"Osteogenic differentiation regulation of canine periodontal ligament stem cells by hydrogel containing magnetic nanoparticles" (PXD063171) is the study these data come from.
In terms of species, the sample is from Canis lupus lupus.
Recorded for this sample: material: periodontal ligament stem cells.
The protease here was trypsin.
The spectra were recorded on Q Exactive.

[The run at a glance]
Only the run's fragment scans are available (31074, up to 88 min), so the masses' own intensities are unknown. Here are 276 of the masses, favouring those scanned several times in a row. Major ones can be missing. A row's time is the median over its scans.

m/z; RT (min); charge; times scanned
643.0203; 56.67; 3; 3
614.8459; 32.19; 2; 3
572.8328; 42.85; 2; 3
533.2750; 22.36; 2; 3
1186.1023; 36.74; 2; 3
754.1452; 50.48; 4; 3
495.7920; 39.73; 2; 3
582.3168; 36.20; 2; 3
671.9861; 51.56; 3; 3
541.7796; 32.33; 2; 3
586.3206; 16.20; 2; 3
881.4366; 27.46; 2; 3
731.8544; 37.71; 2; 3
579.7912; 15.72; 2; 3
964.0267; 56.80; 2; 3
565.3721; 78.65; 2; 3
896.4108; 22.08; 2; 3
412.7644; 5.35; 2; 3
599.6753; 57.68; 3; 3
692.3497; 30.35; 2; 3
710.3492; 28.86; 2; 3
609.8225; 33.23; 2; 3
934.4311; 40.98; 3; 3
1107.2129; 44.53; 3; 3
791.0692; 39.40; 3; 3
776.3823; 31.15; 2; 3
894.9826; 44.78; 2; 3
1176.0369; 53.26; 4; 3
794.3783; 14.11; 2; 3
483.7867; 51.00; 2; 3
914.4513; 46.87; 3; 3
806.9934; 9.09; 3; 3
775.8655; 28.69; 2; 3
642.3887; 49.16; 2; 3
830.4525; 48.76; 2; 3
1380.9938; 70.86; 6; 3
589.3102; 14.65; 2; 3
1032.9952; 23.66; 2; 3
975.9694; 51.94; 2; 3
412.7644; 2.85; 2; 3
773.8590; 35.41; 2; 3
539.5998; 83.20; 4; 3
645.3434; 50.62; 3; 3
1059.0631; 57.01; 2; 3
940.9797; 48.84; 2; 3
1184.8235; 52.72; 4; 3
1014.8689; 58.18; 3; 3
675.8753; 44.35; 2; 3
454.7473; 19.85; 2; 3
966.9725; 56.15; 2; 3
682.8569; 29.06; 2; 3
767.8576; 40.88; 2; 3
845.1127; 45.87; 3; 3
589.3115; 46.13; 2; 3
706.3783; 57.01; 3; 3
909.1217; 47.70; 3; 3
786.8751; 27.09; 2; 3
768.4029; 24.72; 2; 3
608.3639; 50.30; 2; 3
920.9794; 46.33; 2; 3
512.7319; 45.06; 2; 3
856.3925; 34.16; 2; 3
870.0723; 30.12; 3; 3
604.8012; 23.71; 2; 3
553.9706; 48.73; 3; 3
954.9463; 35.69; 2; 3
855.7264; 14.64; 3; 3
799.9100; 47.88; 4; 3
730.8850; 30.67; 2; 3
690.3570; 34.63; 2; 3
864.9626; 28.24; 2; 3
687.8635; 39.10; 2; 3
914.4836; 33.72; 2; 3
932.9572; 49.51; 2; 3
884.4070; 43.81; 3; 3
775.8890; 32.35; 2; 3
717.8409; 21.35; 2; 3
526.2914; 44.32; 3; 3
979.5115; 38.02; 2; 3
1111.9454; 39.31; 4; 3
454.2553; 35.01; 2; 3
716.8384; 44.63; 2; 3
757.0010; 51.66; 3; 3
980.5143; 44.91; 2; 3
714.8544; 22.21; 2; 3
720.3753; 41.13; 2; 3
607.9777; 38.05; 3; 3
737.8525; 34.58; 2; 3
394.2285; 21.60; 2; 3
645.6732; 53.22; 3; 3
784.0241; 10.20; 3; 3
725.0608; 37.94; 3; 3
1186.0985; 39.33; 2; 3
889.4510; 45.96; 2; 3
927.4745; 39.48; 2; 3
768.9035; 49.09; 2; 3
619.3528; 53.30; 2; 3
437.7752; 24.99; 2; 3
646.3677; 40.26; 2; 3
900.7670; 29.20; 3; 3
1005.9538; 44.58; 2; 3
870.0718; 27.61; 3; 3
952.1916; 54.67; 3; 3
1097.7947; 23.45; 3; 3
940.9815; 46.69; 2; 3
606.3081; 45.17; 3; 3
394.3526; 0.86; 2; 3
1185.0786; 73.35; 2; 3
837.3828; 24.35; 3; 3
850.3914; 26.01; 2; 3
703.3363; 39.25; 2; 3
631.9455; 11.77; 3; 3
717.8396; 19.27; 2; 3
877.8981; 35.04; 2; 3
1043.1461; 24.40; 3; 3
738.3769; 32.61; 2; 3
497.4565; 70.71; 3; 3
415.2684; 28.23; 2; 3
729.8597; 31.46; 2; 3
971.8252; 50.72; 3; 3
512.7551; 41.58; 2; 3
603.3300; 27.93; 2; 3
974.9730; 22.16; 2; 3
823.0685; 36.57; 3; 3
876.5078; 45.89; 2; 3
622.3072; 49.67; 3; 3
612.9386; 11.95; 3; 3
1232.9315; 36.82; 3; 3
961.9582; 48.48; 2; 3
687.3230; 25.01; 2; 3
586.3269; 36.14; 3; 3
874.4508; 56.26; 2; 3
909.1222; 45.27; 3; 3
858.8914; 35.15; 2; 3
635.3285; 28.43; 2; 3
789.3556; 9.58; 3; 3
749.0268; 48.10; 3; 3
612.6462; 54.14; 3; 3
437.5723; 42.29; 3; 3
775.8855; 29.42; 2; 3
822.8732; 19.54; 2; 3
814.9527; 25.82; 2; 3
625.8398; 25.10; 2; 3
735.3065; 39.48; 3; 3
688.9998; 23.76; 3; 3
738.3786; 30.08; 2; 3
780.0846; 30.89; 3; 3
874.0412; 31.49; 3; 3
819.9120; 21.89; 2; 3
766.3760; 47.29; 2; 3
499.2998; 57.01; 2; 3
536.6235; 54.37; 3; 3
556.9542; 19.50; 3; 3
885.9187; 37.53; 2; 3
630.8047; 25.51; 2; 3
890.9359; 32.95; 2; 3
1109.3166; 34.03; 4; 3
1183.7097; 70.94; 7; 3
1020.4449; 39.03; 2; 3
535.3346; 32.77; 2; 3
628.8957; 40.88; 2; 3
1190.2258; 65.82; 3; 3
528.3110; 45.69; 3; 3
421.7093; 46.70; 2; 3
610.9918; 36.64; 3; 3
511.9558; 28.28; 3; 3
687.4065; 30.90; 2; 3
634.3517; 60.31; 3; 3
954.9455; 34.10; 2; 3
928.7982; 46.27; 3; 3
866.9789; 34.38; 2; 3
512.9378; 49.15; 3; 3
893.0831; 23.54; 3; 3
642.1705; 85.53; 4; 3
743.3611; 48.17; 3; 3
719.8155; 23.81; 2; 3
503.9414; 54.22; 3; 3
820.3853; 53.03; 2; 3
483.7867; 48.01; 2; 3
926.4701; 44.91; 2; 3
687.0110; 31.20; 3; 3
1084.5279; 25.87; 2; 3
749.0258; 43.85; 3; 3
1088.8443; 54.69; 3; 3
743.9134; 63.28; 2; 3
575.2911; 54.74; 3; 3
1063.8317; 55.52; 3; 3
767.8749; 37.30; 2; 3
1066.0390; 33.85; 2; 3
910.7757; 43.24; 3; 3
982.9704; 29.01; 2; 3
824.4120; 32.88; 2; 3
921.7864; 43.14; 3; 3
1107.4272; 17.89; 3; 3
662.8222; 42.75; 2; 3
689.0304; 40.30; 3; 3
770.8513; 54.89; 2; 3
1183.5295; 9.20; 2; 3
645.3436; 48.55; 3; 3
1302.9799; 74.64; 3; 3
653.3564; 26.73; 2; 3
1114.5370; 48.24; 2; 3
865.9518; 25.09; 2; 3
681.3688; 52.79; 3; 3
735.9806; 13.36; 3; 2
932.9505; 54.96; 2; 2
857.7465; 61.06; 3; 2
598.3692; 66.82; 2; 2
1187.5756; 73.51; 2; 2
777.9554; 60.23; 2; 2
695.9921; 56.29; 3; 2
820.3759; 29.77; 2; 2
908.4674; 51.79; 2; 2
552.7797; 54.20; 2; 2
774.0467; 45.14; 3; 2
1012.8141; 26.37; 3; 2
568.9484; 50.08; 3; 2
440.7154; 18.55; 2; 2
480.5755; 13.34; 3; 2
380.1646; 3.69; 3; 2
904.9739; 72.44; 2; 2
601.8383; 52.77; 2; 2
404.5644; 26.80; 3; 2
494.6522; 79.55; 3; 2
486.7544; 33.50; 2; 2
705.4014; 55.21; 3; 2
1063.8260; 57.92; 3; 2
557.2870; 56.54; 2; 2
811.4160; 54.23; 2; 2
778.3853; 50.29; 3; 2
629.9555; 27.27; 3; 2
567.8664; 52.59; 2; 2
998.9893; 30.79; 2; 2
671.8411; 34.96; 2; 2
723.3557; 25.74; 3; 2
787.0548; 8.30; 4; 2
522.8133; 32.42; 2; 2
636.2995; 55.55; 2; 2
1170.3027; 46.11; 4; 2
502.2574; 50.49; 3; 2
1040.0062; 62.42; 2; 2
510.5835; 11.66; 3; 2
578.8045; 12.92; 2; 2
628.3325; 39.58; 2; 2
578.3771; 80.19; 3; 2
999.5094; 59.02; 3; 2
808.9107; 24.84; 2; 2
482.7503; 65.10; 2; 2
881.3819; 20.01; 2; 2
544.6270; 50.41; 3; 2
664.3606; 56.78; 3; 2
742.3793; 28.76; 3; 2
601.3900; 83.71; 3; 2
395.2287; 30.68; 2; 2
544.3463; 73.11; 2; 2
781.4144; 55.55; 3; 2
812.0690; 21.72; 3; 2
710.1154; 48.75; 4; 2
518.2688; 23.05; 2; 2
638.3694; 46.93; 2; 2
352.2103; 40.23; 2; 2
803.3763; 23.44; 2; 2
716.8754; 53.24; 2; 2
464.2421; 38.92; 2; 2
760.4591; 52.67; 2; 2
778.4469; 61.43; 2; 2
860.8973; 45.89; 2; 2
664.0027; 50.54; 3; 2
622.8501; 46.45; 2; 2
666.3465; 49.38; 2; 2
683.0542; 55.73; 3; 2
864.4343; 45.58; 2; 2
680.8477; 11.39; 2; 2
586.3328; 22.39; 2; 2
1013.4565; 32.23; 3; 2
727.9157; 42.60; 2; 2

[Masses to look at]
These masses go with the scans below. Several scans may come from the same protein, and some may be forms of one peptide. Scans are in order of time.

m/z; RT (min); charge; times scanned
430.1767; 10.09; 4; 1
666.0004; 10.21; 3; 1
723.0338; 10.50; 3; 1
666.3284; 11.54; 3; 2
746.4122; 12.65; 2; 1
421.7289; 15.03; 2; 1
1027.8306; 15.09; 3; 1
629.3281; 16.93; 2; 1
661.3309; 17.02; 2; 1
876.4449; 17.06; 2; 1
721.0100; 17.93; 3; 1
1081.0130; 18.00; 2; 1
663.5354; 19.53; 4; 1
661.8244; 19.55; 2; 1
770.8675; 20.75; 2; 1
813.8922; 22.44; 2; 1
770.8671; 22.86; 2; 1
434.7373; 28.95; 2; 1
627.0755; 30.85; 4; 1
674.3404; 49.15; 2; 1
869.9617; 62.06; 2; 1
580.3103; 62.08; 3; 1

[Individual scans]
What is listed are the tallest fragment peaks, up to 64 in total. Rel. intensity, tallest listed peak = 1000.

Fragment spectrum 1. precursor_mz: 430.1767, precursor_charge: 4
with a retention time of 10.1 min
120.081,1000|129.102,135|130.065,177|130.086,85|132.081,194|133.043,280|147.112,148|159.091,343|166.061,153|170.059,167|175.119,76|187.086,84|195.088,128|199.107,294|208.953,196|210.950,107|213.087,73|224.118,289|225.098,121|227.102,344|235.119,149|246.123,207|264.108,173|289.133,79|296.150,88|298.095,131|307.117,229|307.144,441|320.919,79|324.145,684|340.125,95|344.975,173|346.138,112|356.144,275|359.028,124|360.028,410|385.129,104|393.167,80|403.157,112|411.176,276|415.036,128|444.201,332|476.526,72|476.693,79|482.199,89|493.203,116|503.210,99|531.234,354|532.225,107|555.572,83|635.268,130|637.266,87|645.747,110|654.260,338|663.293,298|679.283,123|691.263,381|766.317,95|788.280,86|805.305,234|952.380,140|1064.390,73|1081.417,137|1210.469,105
Candidates:
1. SWHPEEFNC[Carbamidomethyl]SHC[Carbamidomethyl]K (99%)
Source protein: PDZ and LIM domain 5 (PDLIM5, A0A8P0SF54)
Annotation:
147.112	y1
307.144	y2
444.201	y3
531.234	y4
691.263	y5
346.138	y5 2+
805.305	y6
403.157	y6 2+
952.380	y7
476.693	y7 2+
1081.417	y8
1210.469	y9
654.260	y10 2+
482.199	y11 3+
411.176	b3
637.266	b5
766.317	b6
129.102	y1-H2O
130.086	y1-NH3
289.133	y2-H2O
788.280	y6-NH3
1064.390	y8-NH3
645.747	y10-NH3 2+
393.167	b3-H2O
246.123	a2
199.107	int PE-CO
225.098	int SH
227.102	int PE
235.119	int HP
296.150	int WH-CO
298.095	int HC[Carbamidomethyl]
324.145	int WH
356.144	int PEE
385.129	int C[Carbamidomethyl]SH
493.203	int HPEE
503.210	int PEEF
120.081	immonium F
133.043	immonium C(cam)
159.091	immonium W

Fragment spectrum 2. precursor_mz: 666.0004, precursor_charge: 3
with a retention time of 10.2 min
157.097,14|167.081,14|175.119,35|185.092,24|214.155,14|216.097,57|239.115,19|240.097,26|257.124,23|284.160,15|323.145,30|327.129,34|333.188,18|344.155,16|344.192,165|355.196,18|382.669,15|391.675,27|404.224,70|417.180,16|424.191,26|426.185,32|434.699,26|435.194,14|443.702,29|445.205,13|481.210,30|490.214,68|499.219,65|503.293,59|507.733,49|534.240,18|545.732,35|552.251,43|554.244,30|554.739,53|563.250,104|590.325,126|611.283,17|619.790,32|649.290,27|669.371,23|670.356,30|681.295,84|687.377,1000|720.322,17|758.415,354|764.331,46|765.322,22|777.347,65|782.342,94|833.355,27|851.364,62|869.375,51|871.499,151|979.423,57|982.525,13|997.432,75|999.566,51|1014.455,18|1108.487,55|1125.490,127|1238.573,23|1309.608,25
Candidates:
1. ANHTQETSQQLAPSVASAR (99%)
Source protein: PDZ and LIM domain 5 (PDLIM5, A0A8P0SF54)
Annotation:
175.119	y1
333.188	y3
404.224	y4
503.293	y5
590.325	y6
687.377	y7
344.192	y7 2+
758.415	y8
871.499	y9
323.145	b3
424.191	b4
552.251	b5
681.295	b6
782.342	b7
391.675	b7 2+
869.375	b8
435.194	b8 2+
997.432	b9
499.219	b9 2+
1125.490	b10
563.250	b10 2+
1238.573	b11
619.790	b11 2+
1309.608	b12
669.371	y7-H2O
670.356	y7-NH3
982.525	y10-NH3
534.240	b5-H2O
764.331	b7-H2O
765.322	b7-NH3
382.669	b7-H2O 2+
851.364	b8-H2O
426.185	b8-H2O 2+
979.423	b9-H2O
490.214	b9-H2O 2+
554.244	b10-H2O 2+
554.739	b10-NH3 2+
611.283	b11-NH3 2+
157.097	int PS-CO
167.081	int PS-H2O
185.092	int PS
216.097	int SQ
239.115	int HT
257.124	int QQ
284.160	int PSV
344.155	int SQQ
355.196	int APSV
445.205	int TSQQ

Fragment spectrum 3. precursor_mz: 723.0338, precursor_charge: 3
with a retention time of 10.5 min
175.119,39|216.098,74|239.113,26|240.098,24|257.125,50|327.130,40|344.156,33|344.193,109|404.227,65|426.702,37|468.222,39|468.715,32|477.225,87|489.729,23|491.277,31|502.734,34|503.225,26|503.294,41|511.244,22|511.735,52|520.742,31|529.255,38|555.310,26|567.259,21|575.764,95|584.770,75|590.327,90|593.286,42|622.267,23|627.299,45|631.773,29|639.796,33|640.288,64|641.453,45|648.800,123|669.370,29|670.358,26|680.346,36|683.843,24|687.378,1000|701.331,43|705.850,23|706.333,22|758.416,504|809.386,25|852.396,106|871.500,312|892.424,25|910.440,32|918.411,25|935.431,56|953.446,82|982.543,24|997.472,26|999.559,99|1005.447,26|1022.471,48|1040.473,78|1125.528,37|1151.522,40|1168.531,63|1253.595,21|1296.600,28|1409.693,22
Against scan 2, the neutral mass is about 171.10 Da heavier. Recurring here: scan 2's y1, y4, y5, y6, y7, y7 2+, y8 and y9. Shifted by that mass, divided by the ion's charge: scan 2's b6 to 852.396 (b7 here), b7 to 953.446 (b8 here), b7 2+ to 477.225 (b8 2+ here), b8 to 1040.473 (b9 here), b8 2+ to 520.742 (b9 2+ here).
Candidates:
1. K[Carbamyl]ANHTQETSQQLAPSVASAR (70%)
2. [Carbamyl]-KANHTQETSQQLAPSVASAR (15%)
Same sequence; the site is what is uncertain.
Source protein: PDZ and LIM domain 5 (PDLIM5, A0A8P0SF54)
Annotation for the first candidate:
175.119	y1
404.227	y4
503.294	y5
590.327	y6
687.378	y7
344.193	y7 2+
758.416	y8
871.500	y9
999.559	y10
852.396	b7
426.702	b7 2+
953.446	b8
477.225	b8 2+
1040.473	b9
520.742	b9 2+
1168.531	b10
584.770	b10 2+
1296.600	b11
648.800	b11 2+
669.370	y7-H2O
670.358	y7-NH3
491.277	y10-H2O 2+
555.310	y11-H2O 2+
239.113	b4-NH3 2+
706.333	b6-NH3
935.431	b8-H2O
468.222	b8-H2O 2+
468.715	b8-NH3 2+
1022.471	b9-H2O
511.735	b9-H2O 2+
575.764	b10-H2O 2+
639.796	b11-H2O 2+
640.288	b11-NH3 2+
216.098	int SQ
257.125	int QQ
344.156	int SQQ

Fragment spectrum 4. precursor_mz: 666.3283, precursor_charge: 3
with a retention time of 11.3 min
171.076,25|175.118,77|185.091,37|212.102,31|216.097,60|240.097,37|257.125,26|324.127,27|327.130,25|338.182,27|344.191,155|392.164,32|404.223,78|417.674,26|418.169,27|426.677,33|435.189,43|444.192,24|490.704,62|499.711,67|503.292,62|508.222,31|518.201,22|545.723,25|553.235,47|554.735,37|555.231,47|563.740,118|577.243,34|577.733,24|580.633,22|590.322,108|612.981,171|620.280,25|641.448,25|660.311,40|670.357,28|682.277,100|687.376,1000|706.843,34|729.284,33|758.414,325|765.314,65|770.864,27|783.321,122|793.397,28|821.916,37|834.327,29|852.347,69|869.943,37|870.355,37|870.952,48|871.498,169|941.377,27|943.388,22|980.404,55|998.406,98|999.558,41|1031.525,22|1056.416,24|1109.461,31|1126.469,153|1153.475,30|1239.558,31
Relative to scan 2, the neutral mass is about 0.98 Da heavier. Shared peaks include scan 2's y1, y4, y5, y6, y7, y7 2+, y8 and y9. Moved by the same mass, divided by the ion's charge: that scan's b3 to 324.127, b5 to 553.235, b6 to 682.277, b7 to 783.321, b7 2+ to 392.164.
Candidates:
1. AN[Deamidated]HTQETSQQLAPSVASAR (95%)
Source protein: PDZ and LIM domain 5 (PDLIM5, A0A8P0SF54)
Annotation:
175.118	y1
404.223	y4
503.292	y5
590.322	y6
687.376	y7
344.191	y7 2+
758.414	y8
871.498	y9
999.558	y10
324.127	b3
553.235	b5
682.277	b6
783.321	b7
392.164	b7 2+
870.355	b8
998.406	b9
499.711	b9 2+
1126.469	b10
563.740	b10 2+
1239.558	b11
620.280	b11 2+
670.357	y7-NH3
765.314	b7-H2O
852.347	b8-H2O
426.677	b8-H2O 2+
980.404	b9-H2O
490.704	b9-H2O 2+
554.735	b10-H2O 2+
555.231	b10-NH3 2+
185.091	int PS
216.097	int SQ
257.125	int QQ

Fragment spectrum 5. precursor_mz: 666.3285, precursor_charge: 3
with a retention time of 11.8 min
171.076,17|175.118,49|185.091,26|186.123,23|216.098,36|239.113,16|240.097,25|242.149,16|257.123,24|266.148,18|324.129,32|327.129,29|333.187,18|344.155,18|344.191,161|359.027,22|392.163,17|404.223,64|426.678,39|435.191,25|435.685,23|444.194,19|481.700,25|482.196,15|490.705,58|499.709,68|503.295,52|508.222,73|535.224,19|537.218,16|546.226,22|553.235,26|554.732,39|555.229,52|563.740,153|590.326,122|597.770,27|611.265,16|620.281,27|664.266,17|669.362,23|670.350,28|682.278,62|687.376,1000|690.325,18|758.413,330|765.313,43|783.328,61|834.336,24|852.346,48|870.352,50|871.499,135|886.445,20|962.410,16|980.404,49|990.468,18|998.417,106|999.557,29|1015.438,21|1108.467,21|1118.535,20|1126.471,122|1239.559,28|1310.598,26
Same precursor as scan 4. The peaks in common include that scan's y4, y5, y6, y7, y7 2+, y8, y9 and y10.
Candidates:
1. AN[Deamidated]HTQETSQQLAPSVASAR (95%)
Source protein: PDZ and LIM domain 5 (PDLIM5, A0A8P0SF54)
Annotation:
175.118	y1
333.187	y3
404.223	y4
503.295	y5
590.326	y6
687.376	y7
344.191	y7 2+
758.413	y8
871.499	y9
999.557	y10
324.129	b3
553.235	b5
682.278	b6
783.328	b7
392.163	b7 2+
870.352	b8
435.685	b8 2+
998.417	b9
499.709	b9 2+
1126.471	b10
563.740	b10 2+
1239.559	b11
620.281	b11 2+
1310.598	b12
669.362	y7-H2O
670.350	y7-NH3
535.224	b5-H2O
664.266	b6-H2O
765.313	b7-H2O
852.346	b8-H2O
426.678	b8-H2O 2+
980.404	b9-H2O
490.705	b9-H2O 2+
1108.467	b10-H2O
554.732	b10-H2O 2+
555.229	b10-NH3 2+
185.091	int PS
216.098	int SQ
239.113	int HT
242.149	int QL
257.123	int QQ
344.155	int SQQ
482.196	int N[Deamidated]HTQ

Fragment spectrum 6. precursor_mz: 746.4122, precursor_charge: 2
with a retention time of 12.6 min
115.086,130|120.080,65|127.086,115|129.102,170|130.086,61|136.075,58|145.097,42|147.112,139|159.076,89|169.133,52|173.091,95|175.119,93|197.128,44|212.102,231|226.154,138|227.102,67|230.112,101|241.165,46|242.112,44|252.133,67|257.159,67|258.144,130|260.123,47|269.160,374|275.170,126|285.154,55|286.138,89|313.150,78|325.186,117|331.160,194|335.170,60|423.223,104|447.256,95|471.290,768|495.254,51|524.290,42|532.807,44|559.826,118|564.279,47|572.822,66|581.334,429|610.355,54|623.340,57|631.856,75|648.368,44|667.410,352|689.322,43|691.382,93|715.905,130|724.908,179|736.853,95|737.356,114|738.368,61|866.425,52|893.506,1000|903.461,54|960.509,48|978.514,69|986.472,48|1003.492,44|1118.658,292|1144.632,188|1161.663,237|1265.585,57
Candidates:
1. ASATPK[Carbamyl]PEPVPVQK (90%)
Source protein: PDZ and LIM domain 5 (PDLIM5, A0A8P0SF54)
Annotation:
147.112	y1
275.170	y2
471.290	y4
667.410	y6
893.506	y8
447.256	y8 2+
532.807	y9 2+
1161.663	y10
581.334	y10 2+
631.856	y11 2+
159.076	b2
230.112	b3
331.160	b4
129.102	y1-H2O
130.086	y1-NH3
257.159	y2-H2O
258.144	y2-NH3
524.290	y9-NH3 2+
1144.632	y10-NH3
572.822	y10-NH3 2+
623.340	y11-NH3 2+
212.102	b3-H2O
313.150	b4-H2O
145.097	int AT-CO
169.133	int PV-CO
173.091	int AT
197.128	int PV
227.102	int PE
241.165	int PK[Carbamyl]-CO
242.112	int SAT-H2O
260.123	int SAT
269.160	int PK[Carbamyl]
325.186	int PVQ
423.223	int PEPV
495.254	int PK[Carbamyl]PE

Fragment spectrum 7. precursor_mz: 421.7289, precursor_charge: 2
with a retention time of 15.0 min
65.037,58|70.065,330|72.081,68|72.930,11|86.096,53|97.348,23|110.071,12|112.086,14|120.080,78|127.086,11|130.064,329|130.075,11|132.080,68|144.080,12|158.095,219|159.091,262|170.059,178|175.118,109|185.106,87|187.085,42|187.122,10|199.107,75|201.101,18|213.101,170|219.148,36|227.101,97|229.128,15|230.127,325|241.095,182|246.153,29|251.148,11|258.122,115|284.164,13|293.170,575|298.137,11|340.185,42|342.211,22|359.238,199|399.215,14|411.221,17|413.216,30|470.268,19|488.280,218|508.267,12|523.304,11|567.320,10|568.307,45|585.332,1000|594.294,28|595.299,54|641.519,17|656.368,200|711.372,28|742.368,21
Candidates:
1. WAPELAR (99%)
Source protein: Milk fat globule EGF and factor V/VIII domain containing (A0A8C0PTI4)
Annotation:
175.118	y1
246.153	y2
359.238	y3
488.280	y4
585.332	y5
293.170	y5 2+
656.368	y6
258.122	b2
229.128	y2-NH3
342.211	y3-NH3
470.268	y4-H2O
567.320	y5-H2O
568.307	y5-NH3
284.164	y5-H2O 2+
230.127	a2
413.216	prec-NH3 2+
199.107	int PE-CO
227.101	int PE
298.137	int APE
340.185	int PEL
411.221	int APEL
70.065	immonium P
86.096	immonium L/I
112.086	immonium R-NH3
159.091	immonium W

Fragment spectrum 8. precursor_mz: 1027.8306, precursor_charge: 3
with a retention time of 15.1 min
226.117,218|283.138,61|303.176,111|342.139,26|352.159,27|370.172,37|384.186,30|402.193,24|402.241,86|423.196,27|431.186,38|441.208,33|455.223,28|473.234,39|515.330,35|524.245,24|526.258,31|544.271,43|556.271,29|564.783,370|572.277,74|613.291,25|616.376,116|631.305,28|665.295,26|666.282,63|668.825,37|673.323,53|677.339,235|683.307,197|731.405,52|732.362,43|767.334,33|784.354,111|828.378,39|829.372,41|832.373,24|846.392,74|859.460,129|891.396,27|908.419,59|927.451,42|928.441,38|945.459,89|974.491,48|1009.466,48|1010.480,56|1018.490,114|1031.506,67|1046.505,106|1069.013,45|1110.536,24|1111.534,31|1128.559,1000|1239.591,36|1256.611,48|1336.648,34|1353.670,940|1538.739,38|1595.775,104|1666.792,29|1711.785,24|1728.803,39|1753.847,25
Candidates:
1. ISNSAASSGAVTPANSAGGQPQPGDQDTLVQR (99%)
Source protein: PDZ and LIM domain 5 (PDLIM5, A0A8P0SF54)
Annotation:
303.176	y2
402.241	y3
515.330	y4
616.376	y5
731.405	y6
859.460	y7
974.491	y8
1031.506	y9
1128.559	y10
564.783	y10 2+
1256.611	y11
1353.670	y12
677.339	y12 2+
1538.739	y14
1595.775	y15
1666.792	y16
1753.847	y17
1018.490	y20 2+
1069.013	y21 2+
402.193	b4
473.234	b5
544.271	b6
631.305	b7
846.392	b10
945.459	b11
1046.505	b12
1728.803	b20
1111.534	y10-NH3
556.271	y10-NH3 2+
1239.591	y11-NH3
1336.648	y12-NH3
668.825	y12-NH3 2+
732.362	y13-H2O 2+
384.186	b4-H2O
455.223	b5-H2O
526.258	b6-H2O
613.291	b7-H2O
828.378	b10-H2O
829.372	b10-NH3
927.451	b11-H2O
928.441	b11-NH3
1711.785	b20-NH3
226.117	int QP
283.138	int PAN
370.172	int PANS
441.208	int PANSA

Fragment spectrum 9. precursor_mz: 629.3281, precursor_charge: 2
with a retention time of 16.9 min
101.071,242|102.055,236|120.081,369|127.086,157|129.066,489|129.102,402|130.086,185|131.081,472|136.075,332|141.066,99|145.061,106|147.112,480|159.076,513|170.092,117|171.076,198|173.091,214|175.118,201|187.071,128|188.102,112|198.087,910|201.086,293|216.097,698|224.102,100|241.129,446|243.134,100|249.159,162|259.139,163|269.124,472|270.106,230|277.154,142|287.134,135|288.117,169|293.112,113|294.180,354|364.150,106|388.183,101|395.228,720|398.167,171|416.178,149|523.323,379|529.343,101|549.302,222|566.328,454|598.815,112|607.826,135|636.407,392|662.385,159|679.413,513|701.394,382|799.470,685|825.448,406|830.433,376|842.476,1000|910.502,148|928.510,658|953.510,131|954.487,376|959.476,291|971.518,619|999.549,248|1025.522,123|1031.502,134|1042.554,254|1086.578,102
Candidates:
1. AGSAEYLK[Carbamyl]TFK (90%)
Source protein: Milk fat globule EGF and factor V/VIII domain containing (A0A8C0PTI4)
Annotation:
147.112	y1
294.180	y2
395.228	y3
566.328	y4
679.413	y5
842.476	y6
971.518	y7
1042.554	y8
129.066	b2
216.097	b3
287.134	b4
416.178	b5
129.102	y1-H2O
130.086	y1-NH3
277.154	y2-NH3
549.302	y4-NH3
662.385	y5-NH3
825.448	y6-NH3
953.510	y7-H2O
954.487	y7-NH3
1025.522	y8-NH3
198.087	b3-H2O
269.124	b4-H2O
398.167	b5-H2O
101.071	a2
188.102	a3
259.139	a4
388.183	a5
131.081	int SA-CO
141.066	int SA-H2O
145.061	int GS
159.076	int SA
173.091	int AE-CO
201.086	int AE
270.106	int SAE-H2O
288.117	int SAE
293.112	int EY
364.150	int AEY
102.055	immonium E
120.081	immonium F
136.075	immonium Y

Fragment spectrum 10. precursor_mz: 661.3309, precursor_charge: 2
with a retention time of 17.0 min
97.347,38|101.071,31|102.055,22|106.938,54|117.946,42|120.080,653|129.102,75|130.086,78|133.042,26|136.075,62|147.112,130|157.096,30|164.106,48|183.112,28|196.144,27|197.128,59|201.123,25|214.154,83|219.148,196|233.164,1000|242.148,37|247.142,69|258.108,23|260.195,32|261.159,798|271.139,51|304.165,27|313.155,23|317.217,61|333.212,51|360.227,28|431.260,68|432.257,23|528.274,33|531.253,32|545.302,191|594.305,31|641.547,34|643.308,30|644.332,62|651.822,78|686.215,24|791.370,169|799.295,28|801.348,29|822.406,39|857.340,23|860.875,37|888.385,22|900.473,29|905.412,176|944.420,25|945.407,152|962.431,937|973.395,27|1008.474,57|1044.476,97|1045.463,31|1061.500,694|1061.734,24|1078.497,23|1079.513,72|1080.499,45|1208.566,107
Candidates:
1. IFVGNMDNNGLK (99%)
Source protein: Milk fat globule EGF and factor V/VIII domain containing (A0A8C0PTI4)
Annotation:
147.112	y1
260.195	y2
317.217	y3
431.260	y4
545.302	y5
791.370	y7
905.412	y8
962.431	y9
1061.500	y10
531.253	y10 2+
1208.566	y11
261.159	b2
360.227	b3
129.102	y1-H2O
130.086	y1-NH3
528.274	y5-NH3
643.308	y6-NH3
888.385	y8-NH3
944.420	y9-H2O
945.407	y9-NH3
233.164	a2
157.096	int VG
219.148	int FV-CO
247.142	int FV
271.139	int VGN
304.165	int FVG
120.080	immonium F

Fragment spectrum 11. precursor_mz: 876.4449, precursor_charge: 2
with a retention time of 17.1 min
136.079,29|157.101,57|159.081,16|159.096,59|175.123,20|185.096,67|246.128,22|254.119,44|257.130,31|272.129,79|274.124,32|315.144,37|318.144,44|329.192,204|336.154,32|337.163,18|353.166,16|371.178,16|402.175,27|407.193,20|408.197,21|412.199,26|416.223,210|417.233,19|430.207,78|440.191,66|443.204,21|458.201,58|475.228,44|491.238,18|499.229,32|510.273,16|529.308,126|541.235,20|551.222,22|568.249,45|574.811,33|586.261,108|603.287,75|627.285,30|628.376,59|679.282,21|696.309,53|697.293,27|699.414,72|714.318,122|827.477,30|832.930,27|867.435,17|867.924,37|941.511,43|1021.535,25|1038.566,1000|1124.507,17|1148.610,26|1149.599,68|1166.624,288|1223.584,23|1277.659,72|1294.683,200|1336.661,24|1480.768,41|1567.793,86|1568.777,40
Candidates:
1. SPSWQQPNQAVLSPGR (99%)
Source protein: PDZ and LIM domain 5 (PDLIM5, A0A8P0SF54)
Annotation:
329.192	y3
416.223	y4
529.308	y5
628.376	y6
699.414	y7
827.477	y8
941.511	y9
1038.566	y10
1166.624	y11
1294.683	y12
1480.768	y13
1567.793	y14
832.930	y15 2+
458.201	b4
586.261	b5
714.318	b6
1124.507	b10
1223.584	b11
1336.661	b12
1021.535	y10-NH3
1148.610	y11-H2O
1149.599	y11-NH3
574.811	y11-H2O 2+
1277.659	y12-NH3
440.191	b4-H2O
568.249	b5-H2O
696.309	b6-H2O
697.293	b6-NH3
430.207	a4
867.435	prec-H2O 2+
867.924	prec-NH3 2+
315.144	int WQ
402.175	int SWQ
443.204	int WQQ
499.229	int PSWQ
627.285	int PSWQQ

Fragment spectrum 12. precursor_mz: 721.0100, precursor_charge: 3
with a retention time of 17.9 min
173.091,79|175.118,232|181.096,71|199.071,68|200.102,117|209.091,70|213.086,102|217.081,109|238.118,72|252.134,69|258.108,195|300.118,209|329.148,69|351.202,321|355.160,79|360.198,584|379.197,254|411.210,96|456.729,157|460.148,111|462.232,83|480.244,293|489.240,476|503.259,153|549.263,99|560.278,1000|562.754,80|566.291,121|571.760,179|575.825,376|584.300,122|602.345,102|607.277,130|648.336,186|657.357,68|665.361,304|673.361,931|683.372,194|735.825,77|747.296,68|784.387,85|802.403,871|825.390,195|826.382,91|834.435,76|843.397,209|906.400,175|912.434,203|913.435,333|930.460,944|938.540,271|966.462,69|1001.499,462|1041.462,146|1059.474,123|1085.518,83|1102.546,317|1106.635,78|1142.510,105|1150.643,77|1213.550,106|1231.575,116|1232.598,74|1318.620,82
Candidates:
1. QPAVTSVC[Carbamidomethyl]SETAQELAEGQR (99%)
Source protein: PDZ and LIM domain 5 (PDLIM5, A0A8P0SF54)
Annotation:
175.118	y1
360.198	y3
489.240	y4
560.278	y5
673.361	y6
802.403	y7
930.460	y8
1001.499	y9
1102.546	y10
1318.620	y12
584.300	b6
683.372	b7
843.397	b8
1059.474	b10
784.387	y7-H2O
913.435	y8-NH3
456.729	y8-H2O 2+
1085.518	y10-NH3
209.091	b2-NH3
379.197	b4-NH3
480.244	b5-NH3
566.291	b6-H2O
665.361	b7-H2O
825.390	b8-H2O
826.382	b8-NH3
1041.462	b10-H2O
1142.510	b11-H2O
1213.550	b12-H2O
173.091	int TA
199.071	int SE-H2O
200.102	int AQ
217.081	int SE
258.108	int QE
329.148	int AQE

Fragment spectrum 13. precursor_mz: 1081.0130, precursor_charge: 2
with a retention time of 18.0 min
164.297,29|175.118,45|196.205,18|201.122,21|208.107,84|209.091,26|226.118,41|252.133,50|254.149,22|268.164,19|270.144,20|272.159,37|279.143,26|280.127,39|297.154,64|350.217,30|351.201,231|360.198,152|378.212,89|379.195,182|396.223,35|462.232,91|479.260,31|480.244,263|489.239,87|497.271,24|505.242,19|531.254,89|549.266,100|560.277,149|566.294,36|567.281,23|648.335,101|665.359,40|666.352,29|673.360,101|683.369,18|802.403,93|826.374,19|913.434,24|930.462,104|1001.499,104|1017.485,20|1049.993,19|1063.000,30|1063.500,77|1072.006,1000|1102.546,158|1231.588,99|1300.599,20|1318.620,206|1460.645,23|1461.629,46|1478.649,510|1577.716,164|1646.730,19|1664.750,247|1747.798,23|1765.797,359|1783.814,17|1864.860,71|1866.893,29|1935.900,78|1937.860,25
The same neutral mass as scan 12, at another charge and at about the same time. The peaks in common include that scan's y4, y5, y6, y7, y8, y9, y10 and y12.
Candidates:
1. QPAVTSVC[Carbamidomethyl]SETAQELAEGQR (99%)
Source protein: PDZ and LIM domain 5 (PDLIM5, A0A8P0SF54)
Annotation:
175.118	y1
360.198	y3
489.239	y4
560.277	y5
673.360	y6
802.403	y7
930.462	y8
1001.499	y9
1102.546	y10
1231.588	y11
1318.620	y12
1478.649	y13
1577.716	y14
1664.750	y15
1765.797	y16
1864.860	y17
1935.900	y18
226.118	b2
297.154	b3
396.223	b4
497.271	b5
683.369	b7
913.434	y8-NH3
1300.599	y12-H2O
1460.645	y13-H2O
1461.629	y13-NH3
1646.730	y15-H2O
1747.798	y16-H2O
208.107	b2-H2O
209.091	b2-NH3
279.143	b3-H2O
280.127	b3-NH3
378.212	b4-H2O
379.195	b4-NH3
479.260	b5-H2O
480.244	b5-NH3
566.294	b6-H2O
567.281	b6-NH3
665.359	b7-H2O
826.374	b8-NH3
1783.814	b17-H2O
1072.006	prec-H2O 2+
201.122	int VT
254.149	int AVT-H2O
268.164	int PAV
272.159	int AVT

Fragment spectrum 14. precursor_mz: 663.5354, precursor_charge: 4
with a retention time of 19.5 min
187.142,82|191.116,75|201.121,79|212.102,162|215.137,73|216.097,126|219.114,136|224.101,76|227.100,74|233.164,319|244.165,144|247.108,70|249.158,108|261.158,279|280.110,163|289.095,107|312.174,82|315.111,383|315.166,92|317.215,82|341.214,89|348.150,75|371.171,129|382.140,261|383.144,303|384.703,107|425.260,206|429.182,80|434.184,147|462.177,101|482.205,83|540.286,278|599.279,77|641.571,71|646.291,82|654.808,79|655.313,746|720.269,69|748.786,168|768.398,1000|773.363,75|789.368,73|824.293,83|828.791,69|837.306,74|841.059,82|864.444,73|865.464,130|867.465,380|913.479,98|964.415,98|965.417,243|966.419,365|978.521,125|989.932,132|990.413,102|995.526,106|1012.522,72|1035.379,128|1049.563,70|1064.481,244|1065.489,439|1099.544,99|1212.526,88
Candidates:
1. GPC[Carbamidomethyl]FPNPC[Carbamidomethyl]HNDAEC[Carbamidomethyl]QVIDDLHR (99%)
Source protein: Milk fat globule EGF and factor V/VIII domain containing (A0A8C0PTI4)
Annotation:
312.174	y2
425.260	y3
540.286	y4
655.313	y5
768.398	y6
384.703	y6 2+
867.465	y7
995.526	y8
989.932	y16 2+
315.111	b3
462.177	b4
748.786	b13 2+
828.791	b14 2+
434.184	a4
341.214	int QVI

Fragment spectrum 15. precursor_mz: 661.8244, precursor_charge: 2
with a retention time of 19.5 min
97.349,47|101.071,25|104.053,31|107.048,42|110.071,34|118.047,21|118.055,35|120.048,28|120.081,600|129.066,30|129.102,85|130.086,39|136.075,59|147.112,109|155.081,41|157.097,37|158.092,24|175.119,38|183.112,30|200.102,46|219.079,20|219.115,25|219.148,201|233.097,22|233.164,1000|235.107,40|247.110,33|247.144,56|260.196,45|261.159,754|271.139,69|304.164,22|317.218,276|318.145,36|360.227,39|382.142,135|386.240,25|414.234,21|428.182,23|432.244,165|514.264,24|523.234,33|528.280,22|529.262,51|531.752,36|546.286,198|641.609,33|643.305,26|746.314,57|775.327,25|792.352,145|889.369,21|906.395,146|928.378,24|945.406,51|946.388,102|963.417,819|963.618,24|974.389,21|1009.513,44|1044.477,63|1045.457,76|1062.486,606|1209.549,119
Relative to scan 10, the neutral mass is about 0.99 Da heavier. Shared peaks include scan 10's b2, b3, y1, y2 and y3. Shifted by that mass: that scan's y4 to 432.244, y5 to 546.286, y7 to 792.352, y8 to 906.395, y9 to 963.417.
Candidates:
1. IFVGNMDNN[Deamidated]GLK (98%)
Source protein: Milk fat globule EGF and factor V/VIII domain containing (A0A8C0PTI4)
Annotation:
147.112	y1
260.196	y2
317.218	y3
432.244	y4
546.286	y5
792.352	y7
906.395	y8
963.417	y9
1062.486	y10
1209.549	y11
261.159	b2
360.227	b3
129.102	y1-H2O
130.086	y1-NH3
414.234	y4-H2O
529.262	y5-NH3
643.305	y6-H2O
775.327	y7-NH3
889.369	y8-NH3
945.406	y9-H2O
946.388	y9-NH3
1044.477	y10-H2O
523.234	y10-NH3 2+
514.264	b5-NH3
233.164	a2
157.097	int VG
219.148	int FV-CO
247.144	int FV
271.139	int VGN
304.164	int FVG
104.053	immonium M
120.081	immonium F

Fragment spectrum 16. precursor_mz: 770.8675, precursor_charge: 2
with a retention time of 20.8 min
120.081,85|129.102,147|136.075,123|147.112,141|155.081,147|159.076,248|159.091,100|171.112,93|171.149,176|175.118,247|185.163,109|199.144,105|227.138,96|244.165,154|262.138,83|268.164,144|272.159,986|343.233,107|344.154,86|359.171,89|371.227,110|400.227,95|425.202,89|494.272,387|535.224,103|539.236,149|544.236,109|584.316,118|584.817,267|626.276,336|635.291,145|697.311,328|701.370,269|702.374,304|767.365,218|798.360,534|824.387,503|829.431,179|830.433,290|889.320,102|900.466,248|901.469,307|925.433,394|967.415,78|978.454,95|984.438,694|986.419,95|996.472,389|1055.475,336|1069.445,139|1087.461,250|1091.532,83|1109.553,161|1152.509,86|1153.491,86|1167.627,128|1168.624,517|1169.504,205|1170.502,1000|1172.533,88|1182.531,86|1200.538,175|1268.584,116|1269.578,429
Candidates:
1. TGIVN[Deamidated]AWTASNYDK (99%)
Source protein: Milk fat globule EGF and factor V/VIII domain containing (A0A8C0PTI4)
Annotation:
147.112	y1
262.138	y2
425.202	y3
626.276	y5
697.311	y6
798.360	y7
984.438	y8
1055.475	y9
1170.502	y10
1269.578	y11
635.291	y11 2+
159.076	b2
272.159	b3
371.227	b4
129.102	y1-H2O
967.415	y8-NH3
244.165	a3
343.233	a4
171.112	int GI
359.171	int AWT
136.075	immonium Y
159.091	immonium W

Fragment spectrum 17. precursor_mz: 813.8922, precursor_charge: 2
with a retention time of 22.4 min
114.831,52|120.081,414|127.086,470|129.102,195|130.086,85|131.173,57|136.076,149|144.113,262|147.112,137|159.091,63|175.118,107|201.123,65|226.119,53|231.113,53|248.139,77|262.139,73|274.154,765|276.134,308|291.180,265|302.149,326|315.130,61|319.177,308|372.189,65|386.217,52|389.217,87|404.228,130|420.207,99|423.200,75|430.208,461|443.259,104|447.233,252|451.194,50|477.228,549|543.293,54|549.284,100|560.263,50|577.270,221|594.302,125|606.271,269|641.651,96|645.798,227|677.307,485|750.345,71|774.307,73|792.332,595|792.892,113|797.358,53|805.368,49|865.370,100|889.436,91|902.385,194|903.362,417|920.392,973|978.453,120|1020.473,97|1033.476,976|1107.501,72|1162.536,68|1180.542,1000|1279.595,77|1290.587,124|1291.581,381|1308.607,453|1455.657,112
Candidates:
1. K[Carbamyl]FQFIQDAEGTGDK (90%)
Source protein: Milk fat globule EGF and factor V/VIII domain containing (A0A8C0PTI4)
Annotation:
147.112	y1
262.139	y2
420.207	y4
477.228	y5
606.271	y6
677.307	y7
792.332	y8
920.392	y9
1033.476	y10
1180.542	y11
1455.657	y13
319.177	b2
447.233	b3
594.302	b4
1308.607	b11
129.102	y1-H2O
130.086	y1-NH3
902.385	y9-H2O
903.362	y9-NH3
1162.536	y11-H2O
302.149	b2-NH3
430.208	b3-NH3
577.270	b4-NH3
1291.581	b11-NH3
144.113	a1
291.180	a2
805.368	prec-NH3 2+
248.139	int FQ-CO
276.134	int FQ
315.130	int QDA
389.217	int QFI
423.200	int FQF
120.081	immonium F

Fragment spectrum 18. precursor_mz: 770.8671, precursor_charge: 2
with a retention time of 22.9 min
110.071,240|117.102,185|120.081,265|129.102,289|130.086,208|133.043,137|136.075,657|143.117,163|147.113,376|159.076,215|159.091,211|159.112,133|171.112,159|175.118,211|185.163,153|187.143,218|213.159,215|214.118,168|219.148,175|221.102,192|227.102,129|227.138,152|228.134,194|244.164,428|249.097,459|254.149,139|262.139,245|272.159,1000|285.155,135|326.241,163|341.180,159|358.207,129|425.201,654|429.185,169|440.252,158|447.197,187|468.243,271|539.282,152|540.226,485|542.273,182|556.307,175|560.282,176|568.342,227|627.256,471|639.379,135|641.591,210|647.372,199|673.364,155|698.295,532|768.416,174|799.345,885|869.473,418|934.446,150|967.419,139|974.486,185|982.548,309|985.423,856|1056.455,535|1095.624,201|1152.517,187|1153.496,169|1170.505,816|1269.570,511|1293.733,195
Same precursor as scan 16, but 2 min later. A modification may sit on another residue here, which would move the fragments between the two sites. Recurring here: scan 16's b2, b3, y1, y2, y3, y10 and y11.
Candidates:
1. TGIVNAWTASN[Deamidated]YDK (99%)
Source protein: Milk fat globule EGF and factor V/VIII domain containing (A0A8C0PTI4)
Annotation:
147.113	y1
262.139	y2
425.201	y3
540.226	y4
627.256	y5
698.295	y6
799.345	y7
985.423	y8
1056.455	y9
1170.505	y10
1269.570	y11
159.076	b2
272.159	b3
556.307	b6
129.102	y1-H2O
130.086	y1-NH3
967.419	y8-H2O
254.149	b3-H2O
468.243	b5-NH3
539.282	b6-NH3
244.164	a3
143.117	int GI-CO
171.112	int GI
185.163	int IV-CO
213.159	int IV
214.118	int VN
285.155	int VNA
136.075	immonium Y
159.091	immonium W

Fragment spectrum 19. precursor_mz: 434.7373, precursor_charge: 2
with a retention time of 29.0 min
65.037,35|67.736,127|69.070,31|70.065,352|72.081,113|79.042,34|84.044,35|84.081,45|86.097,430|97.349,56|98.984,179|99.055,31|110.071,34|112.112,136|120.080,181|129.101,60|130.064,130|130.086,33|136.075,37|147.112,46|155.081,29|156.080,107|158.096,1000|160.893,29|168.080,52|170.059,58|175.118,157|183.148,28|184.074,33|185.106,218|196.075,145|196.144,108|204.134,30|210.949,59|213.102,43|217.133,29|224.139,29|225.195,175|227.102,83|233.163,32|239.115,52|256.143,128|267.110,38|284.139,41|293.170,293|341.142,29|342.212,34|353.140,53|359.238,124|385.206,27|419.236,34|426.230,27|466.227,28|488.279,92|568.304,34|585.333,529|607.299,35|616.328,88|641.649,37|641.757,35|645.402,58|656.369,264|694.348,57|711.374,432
Compared with scan 7, the neutral mass is about 26.02 Da heavier. Shared peaks include scan 7's y1, y3, y4, y5, y5 2+ and y6. Moved by the same mass: scan 7's b2 to 284.139.
Candidates:
1. [Delta:H(2)C(2)]-WAPELAR (75%)
Source protein: Milk fat globule EGF and factor V/VIII domain containing (A0A8C0PTI4), if the peptide is right
Annotation:
175.118	y1
359.238	y3
488.279	y4
585.333	y5
293.170	y5 2+
656.369	y6
213.102	b1
284.139	b2
694.348	b6
342.212	y3-NH3
568.304	y5-NH3
185.106	a1
256.143	a2
70.065	immonium P
84.044	immonium E-H2O
86.097	immonium L/I

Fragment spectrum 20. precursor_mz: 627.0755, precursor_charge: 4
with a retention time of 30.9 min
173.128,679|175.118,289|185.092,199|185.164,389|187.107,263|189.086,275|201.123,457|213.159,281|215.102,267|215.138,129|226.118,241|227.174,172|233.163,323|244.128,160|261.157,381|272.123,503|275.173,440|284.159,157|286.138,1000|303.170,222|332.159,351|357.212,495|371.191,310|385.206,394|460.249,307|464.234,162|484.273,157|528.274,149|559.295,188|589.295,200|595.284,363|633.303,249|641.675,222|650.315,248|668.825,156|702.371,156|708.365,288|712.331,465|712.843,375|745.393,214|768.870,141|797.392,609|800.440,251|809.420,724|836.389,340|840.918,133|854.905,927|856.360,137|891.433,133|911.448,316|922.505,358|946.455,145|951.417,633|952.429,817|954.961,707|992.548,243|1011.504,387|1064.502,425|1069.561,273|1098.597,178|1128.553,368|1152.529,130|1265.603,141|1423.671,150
Candidates:
1. IGDVVLSIDGISAHGMTHLEAQNK (99%)
Source protein: PDZ and LIM domain 5 (PDLIM5, A0A8P0SF54)
Annotation:
261.157	y2
460.249	y4
589.295	y5
702.371	y6
1128.553	y10
1265.603	y11
633.303	y11 2+
668.825	y12 2+
1423.671	y13
712.331	y13 2+
768.870	y14 2+
797.392	y15 2+
854.905	y16 2+
911.448	y17 2+
954.961	y18 2+
1011.504	y19 2+
286.138	b3
385.206	b4
484.273	b5
244.128	y2-NH3
946.455	y18-NH3 2+
357.212	a4
272.123	int GDV
371.191	int GDVV
Another precursor seems to contribute: TSLDWWTTDK, 2+, precursor 626.80. Ions: b2 189.086, y4 464.234, y5 650.315, y6 836.389, y7 951.417, y8 1064.502

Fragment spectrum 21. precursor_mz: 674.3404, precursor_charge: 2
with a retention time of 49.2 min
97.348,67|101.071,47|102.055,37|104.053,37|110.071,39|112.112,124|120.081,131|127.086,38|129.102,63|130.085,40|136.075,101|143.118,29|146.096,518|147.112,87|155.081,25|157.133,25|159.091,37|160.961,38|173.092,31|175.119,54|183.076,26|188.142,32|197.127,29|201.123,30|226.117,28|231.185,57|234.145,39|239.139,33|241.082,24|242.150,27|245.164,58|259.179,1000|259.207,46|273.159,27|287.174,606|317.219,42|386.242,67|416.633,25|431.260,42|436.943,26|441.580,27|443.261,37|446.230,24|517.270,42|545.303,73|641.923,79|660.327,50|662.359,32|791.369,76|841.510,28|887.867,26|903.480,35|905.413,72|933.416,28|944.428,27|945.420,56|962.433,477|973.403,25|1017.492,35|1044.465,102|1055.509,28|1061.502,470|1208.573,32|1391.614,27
Against scan 10, the neutral mass is about 26.02 Da heavier. Shared peaks include scan 10's y3, y4, y5, y7, y8, y9, y10 and y11. Shifted by that mass: scan 10's b2 to 287.174, b3 to 386.242.
Candidates:
1. [Delta:H(2)C(2)]-IFVGNMDNNGLK (80%)
Source protein: Milk fat globule EGF and factor V/VIII domain containing (A0A8C0PTI4), if the peptide is right
Annotation:
147.112	y1
317.219	y3
431.260	y4
545.303	y5
660.327	y6
791.369	y7
905.413	y8
962.433	y9
1061.502	y10
1208.573	y11
287.174	b2
386.242	b3
443.261	b4
129.102	y1-H2O
130.085	y1-NH3
944.428	y9-H2O
112.112	a1
259.179	a2
104.053	immonium M
120.081	immonium F

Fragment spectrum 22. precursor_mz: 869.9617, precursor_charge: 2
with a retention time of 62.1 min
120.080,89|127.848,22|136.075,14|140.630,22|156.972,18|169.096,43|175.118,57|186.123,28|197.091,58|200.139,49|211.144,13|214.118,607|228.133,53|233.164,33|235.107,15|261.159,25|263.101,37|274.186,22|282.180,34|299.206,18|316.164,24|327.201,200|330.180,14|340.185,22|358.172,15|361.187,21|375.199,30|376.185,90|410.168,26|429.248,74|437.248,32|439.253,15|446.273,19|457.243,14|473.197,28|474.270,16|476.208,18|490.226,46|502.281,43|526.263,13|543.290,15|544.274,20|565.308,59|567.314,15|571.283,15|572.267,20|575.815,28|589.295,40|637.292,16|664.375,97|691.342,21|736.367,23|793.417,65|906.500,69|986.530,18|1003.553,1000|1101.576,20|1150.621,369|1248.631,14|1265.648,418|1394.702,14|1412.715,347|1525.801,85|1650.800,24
Candidates:
1. VNLFDFPLEVQYVR (99%)
Source protein: Milk fat globule EGF and factor V/VIII domain containing (A0A8C0PTI4)
Annotation:
175.118	y1
274.186	y2
437.248	y3
565.308	y4
664.375	y5
793.417	y6
906.500	y7
1003.553	y8
502.281	y8 2+
1150.621	y9
575.815	y9 2+
1265.648	y10
1412.715	y11
1525.801	y12
214.118	b2
327.201	b3
474.270	b4
589.295	b5
736.367	b6
986.530	y8-NH3
1248.631	y10-NH3
1394.702	y11-H2O
197.091	b2-NH3
457.243	b4-NH3
571.283	b5-H2O
572.267	b5-NH3
186.123	a2
299.206	a3
446.273	a4
200.139	int NL-CO
211.144	int PL
228.133	int NL
233.164	int LF-CO
235.107	int FD-CO
261.159	int LF
263.101	int FD
340.185	int PLE
375.199	int NLF
376.185	int LFD
410.168	int FDF
439.253	int PLEV
490.226	int NLFD
567.314	int PLEVQ
120.080	immonium F
136.075	immonium Y

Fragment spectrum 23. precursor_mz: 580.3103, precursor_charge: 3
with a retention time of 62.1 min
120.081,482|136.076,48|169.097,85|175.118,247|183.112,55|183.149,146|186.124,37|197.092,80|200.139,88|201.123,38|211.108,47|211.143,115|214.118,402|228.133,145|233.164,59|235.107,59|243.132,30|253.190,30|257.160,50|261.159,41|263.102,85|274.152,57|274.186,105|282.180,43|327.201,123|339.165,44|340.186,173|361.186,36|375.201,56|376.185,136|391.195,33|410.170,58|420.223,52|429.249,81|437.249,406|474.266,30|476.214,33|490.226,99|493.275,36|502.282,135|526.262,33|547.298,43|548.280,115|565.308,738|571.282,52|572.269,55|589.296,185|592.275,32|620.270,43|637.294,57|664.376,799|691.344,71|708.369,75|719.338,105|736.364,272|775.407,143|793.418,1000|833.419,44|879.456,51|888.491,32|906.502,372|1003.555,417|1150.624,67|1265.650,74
The same neutral mass as scan 22, at another charge and at about the same time. The peaks in common include that scan's y4, y5, y6, y7, y8, y8 2+, y9 and y10.
Candidates:
1. VNLFDFPLEVQYVR (99%)
Source protein: Milk fat globule EGF and factor V/VIII domain containing (A0A8C0PTI4)
Annotation:
175.118	y1
274.186	y2
437.249	y3
565.308	y4
664.376	y5
793.418	y6
906.502	y7
1003.555	y8
502.282	y8 2+
1150.624	y9
1265.650	y10
214.118	b2
327.201	b3
474.266	b4
589.296	b5
736.364	b6
833.419	b7
257.160	y2-NH3
420.223	y3-NH3
547.298	y4-H2O
548.280	y4-NH3
775.407	y6-H2O
888.491	y7-H2O
493.275	y8-H2O 2+
197.092	b2-NH3
571.282	b5-H2O
572.269	b5-NH3
719.338	b6-NH3
186.124	a2
708.369	a6
183.149	int PL-CO
200.139	int NL-CO
211.143	int PL
228.133	int NL
233.164	int LF-CO
235.107	int FD-CO
243.132	int LE
261.159	int LF
263.102	int FD
340.186	int PLE
375.201	int NLF
376.185	int LFD
391.195	int VQY
410.170	int FDF
490.226	int NLFD
120.081	immonium F
136.076	immonium Y

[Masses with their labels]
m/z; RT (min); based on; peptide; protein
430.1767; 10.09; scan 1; SWHPEEFNC[Carbamidomethyl]SHC[Carbamidomethyl]K; PDLIM5
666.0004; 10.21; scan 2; ANHTQETSQQLAPSVASAR; PDLIM5
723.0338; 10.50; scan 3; K[Carbamyl]ANHTQETSQQLAPSVASAR (site uncertain); PDLIM5
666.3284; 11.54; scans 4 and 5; AN[Deamidated]HTQETSQQLAPSVASAR; PDLIM5
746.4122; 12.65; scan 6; ASATPK[Carbamyl]PEPVPVQK; PDLIM5
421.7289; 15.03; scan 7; WAPELAR; Milk fat globule EGF and factor V/VIII domain containing (A0A8C0PTI4)
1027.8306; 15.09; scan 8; ISNSAASSGAVTPANSAGGQPQPGDQDTLVQR; PDLIM5
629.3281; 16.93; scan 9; AGSAEYLK[Carbamyl]TFK; Milk fat globule EGF and factor V/VIII domain containing (A0A8C0PTI4)
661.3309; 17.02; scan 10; IFVGNMDNNGLK; Milk fat globule EGF and factor V/VIII domain containing (A0A8C0PTI4)
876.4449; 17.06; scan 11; SPSWQQPNQAVLSPGR; PDLIM5
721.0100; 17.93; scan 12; QPAVTSVC[Carbamidomethyl]SETAQELAEGQR; PDLIM5
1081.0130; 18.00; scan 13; QPAVTSVC[Carbamidomethyl]SETAQELAEGQR; PDLIM5
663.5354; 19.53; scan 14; GPC[Carbamidomethyl]FPNPC[Carbamidomethyl]HNDAEC[Carbamidomethyl]QVIDDLHR; Milk fat globule EGF and factor V/VIII domain containing (A0A8C0PTI4)
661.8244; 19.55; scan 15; IFVGNMDNN[Deamidated]GLK; Milk fat globule EGF and factor V/VIII domain containing (A0A8C0PTI4)
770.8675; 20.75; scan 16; TGIVN[Deamidated]AWTASNYDK; Milk fat globule EGF and factor V/VIII domain containing (A0A8C0PTI4)
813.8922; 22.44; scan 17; K[Carbamyl]FQFIQDAEGTGDK; Milk fat globule EGF and factor V/VIII domain containing (A0A8C0PTI4)
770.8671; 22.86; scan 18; TGIVNAWTASN[Deamidated]YDK; Milk fat globule EGF and factor V/VIII domain containing (A0A8C0PTI4)
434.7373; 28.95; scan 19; [Delta:H(2)C(2)]-WAPELAR (uncertain); Milk fat globule EGF and factor V/VIII domain containing (A0A8C0PTI4), if the peptide is right
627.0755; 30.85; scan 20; IGDVVLSIDGISAHGMTHLEAQNK; PDLIM5
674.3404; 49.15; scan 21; [Delta:H(2)C(2)]-IFVGNMDNNGLK (uncertain); Milk fat globule EGF and factor V/VIII domain containing (A0A8C0PTI4), if the peptide is right
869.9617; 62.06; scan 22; VNLFDFPLEVQYVR; Milk fat globule EGF and factor V/VIII domain containing (A0A8C0PTI4)
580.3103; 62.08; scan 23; VNLFDFPLEVQYVR; Milk fat globule EGF and factor V/VIII domain containing (A0A8C0PTI4)

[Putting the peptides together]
- Scans 1, 2, 3, 4, 5, 6, 8, 11, 12, 13 and 20: 8 peptides of PDZ and LIM domain 5 (PDLIM5, A0A8P0SF54). These scans cover residues 46-69, 84-97, 206-225, 316-335, 371-418 and 449-461 of its 607 residues.
- Scans 7, 9, 10, 14, 15, 16, 17, 18, 22 and 23: 7 peptides of Milk fat globule EGF and factor V/VIII domain containing (A0A8C0PTI4). These scans cover residues 65-86, 141-147, 151-164, 178-188 and 197-236 of its 417 residues. Scans 19 and 21 may belong here too.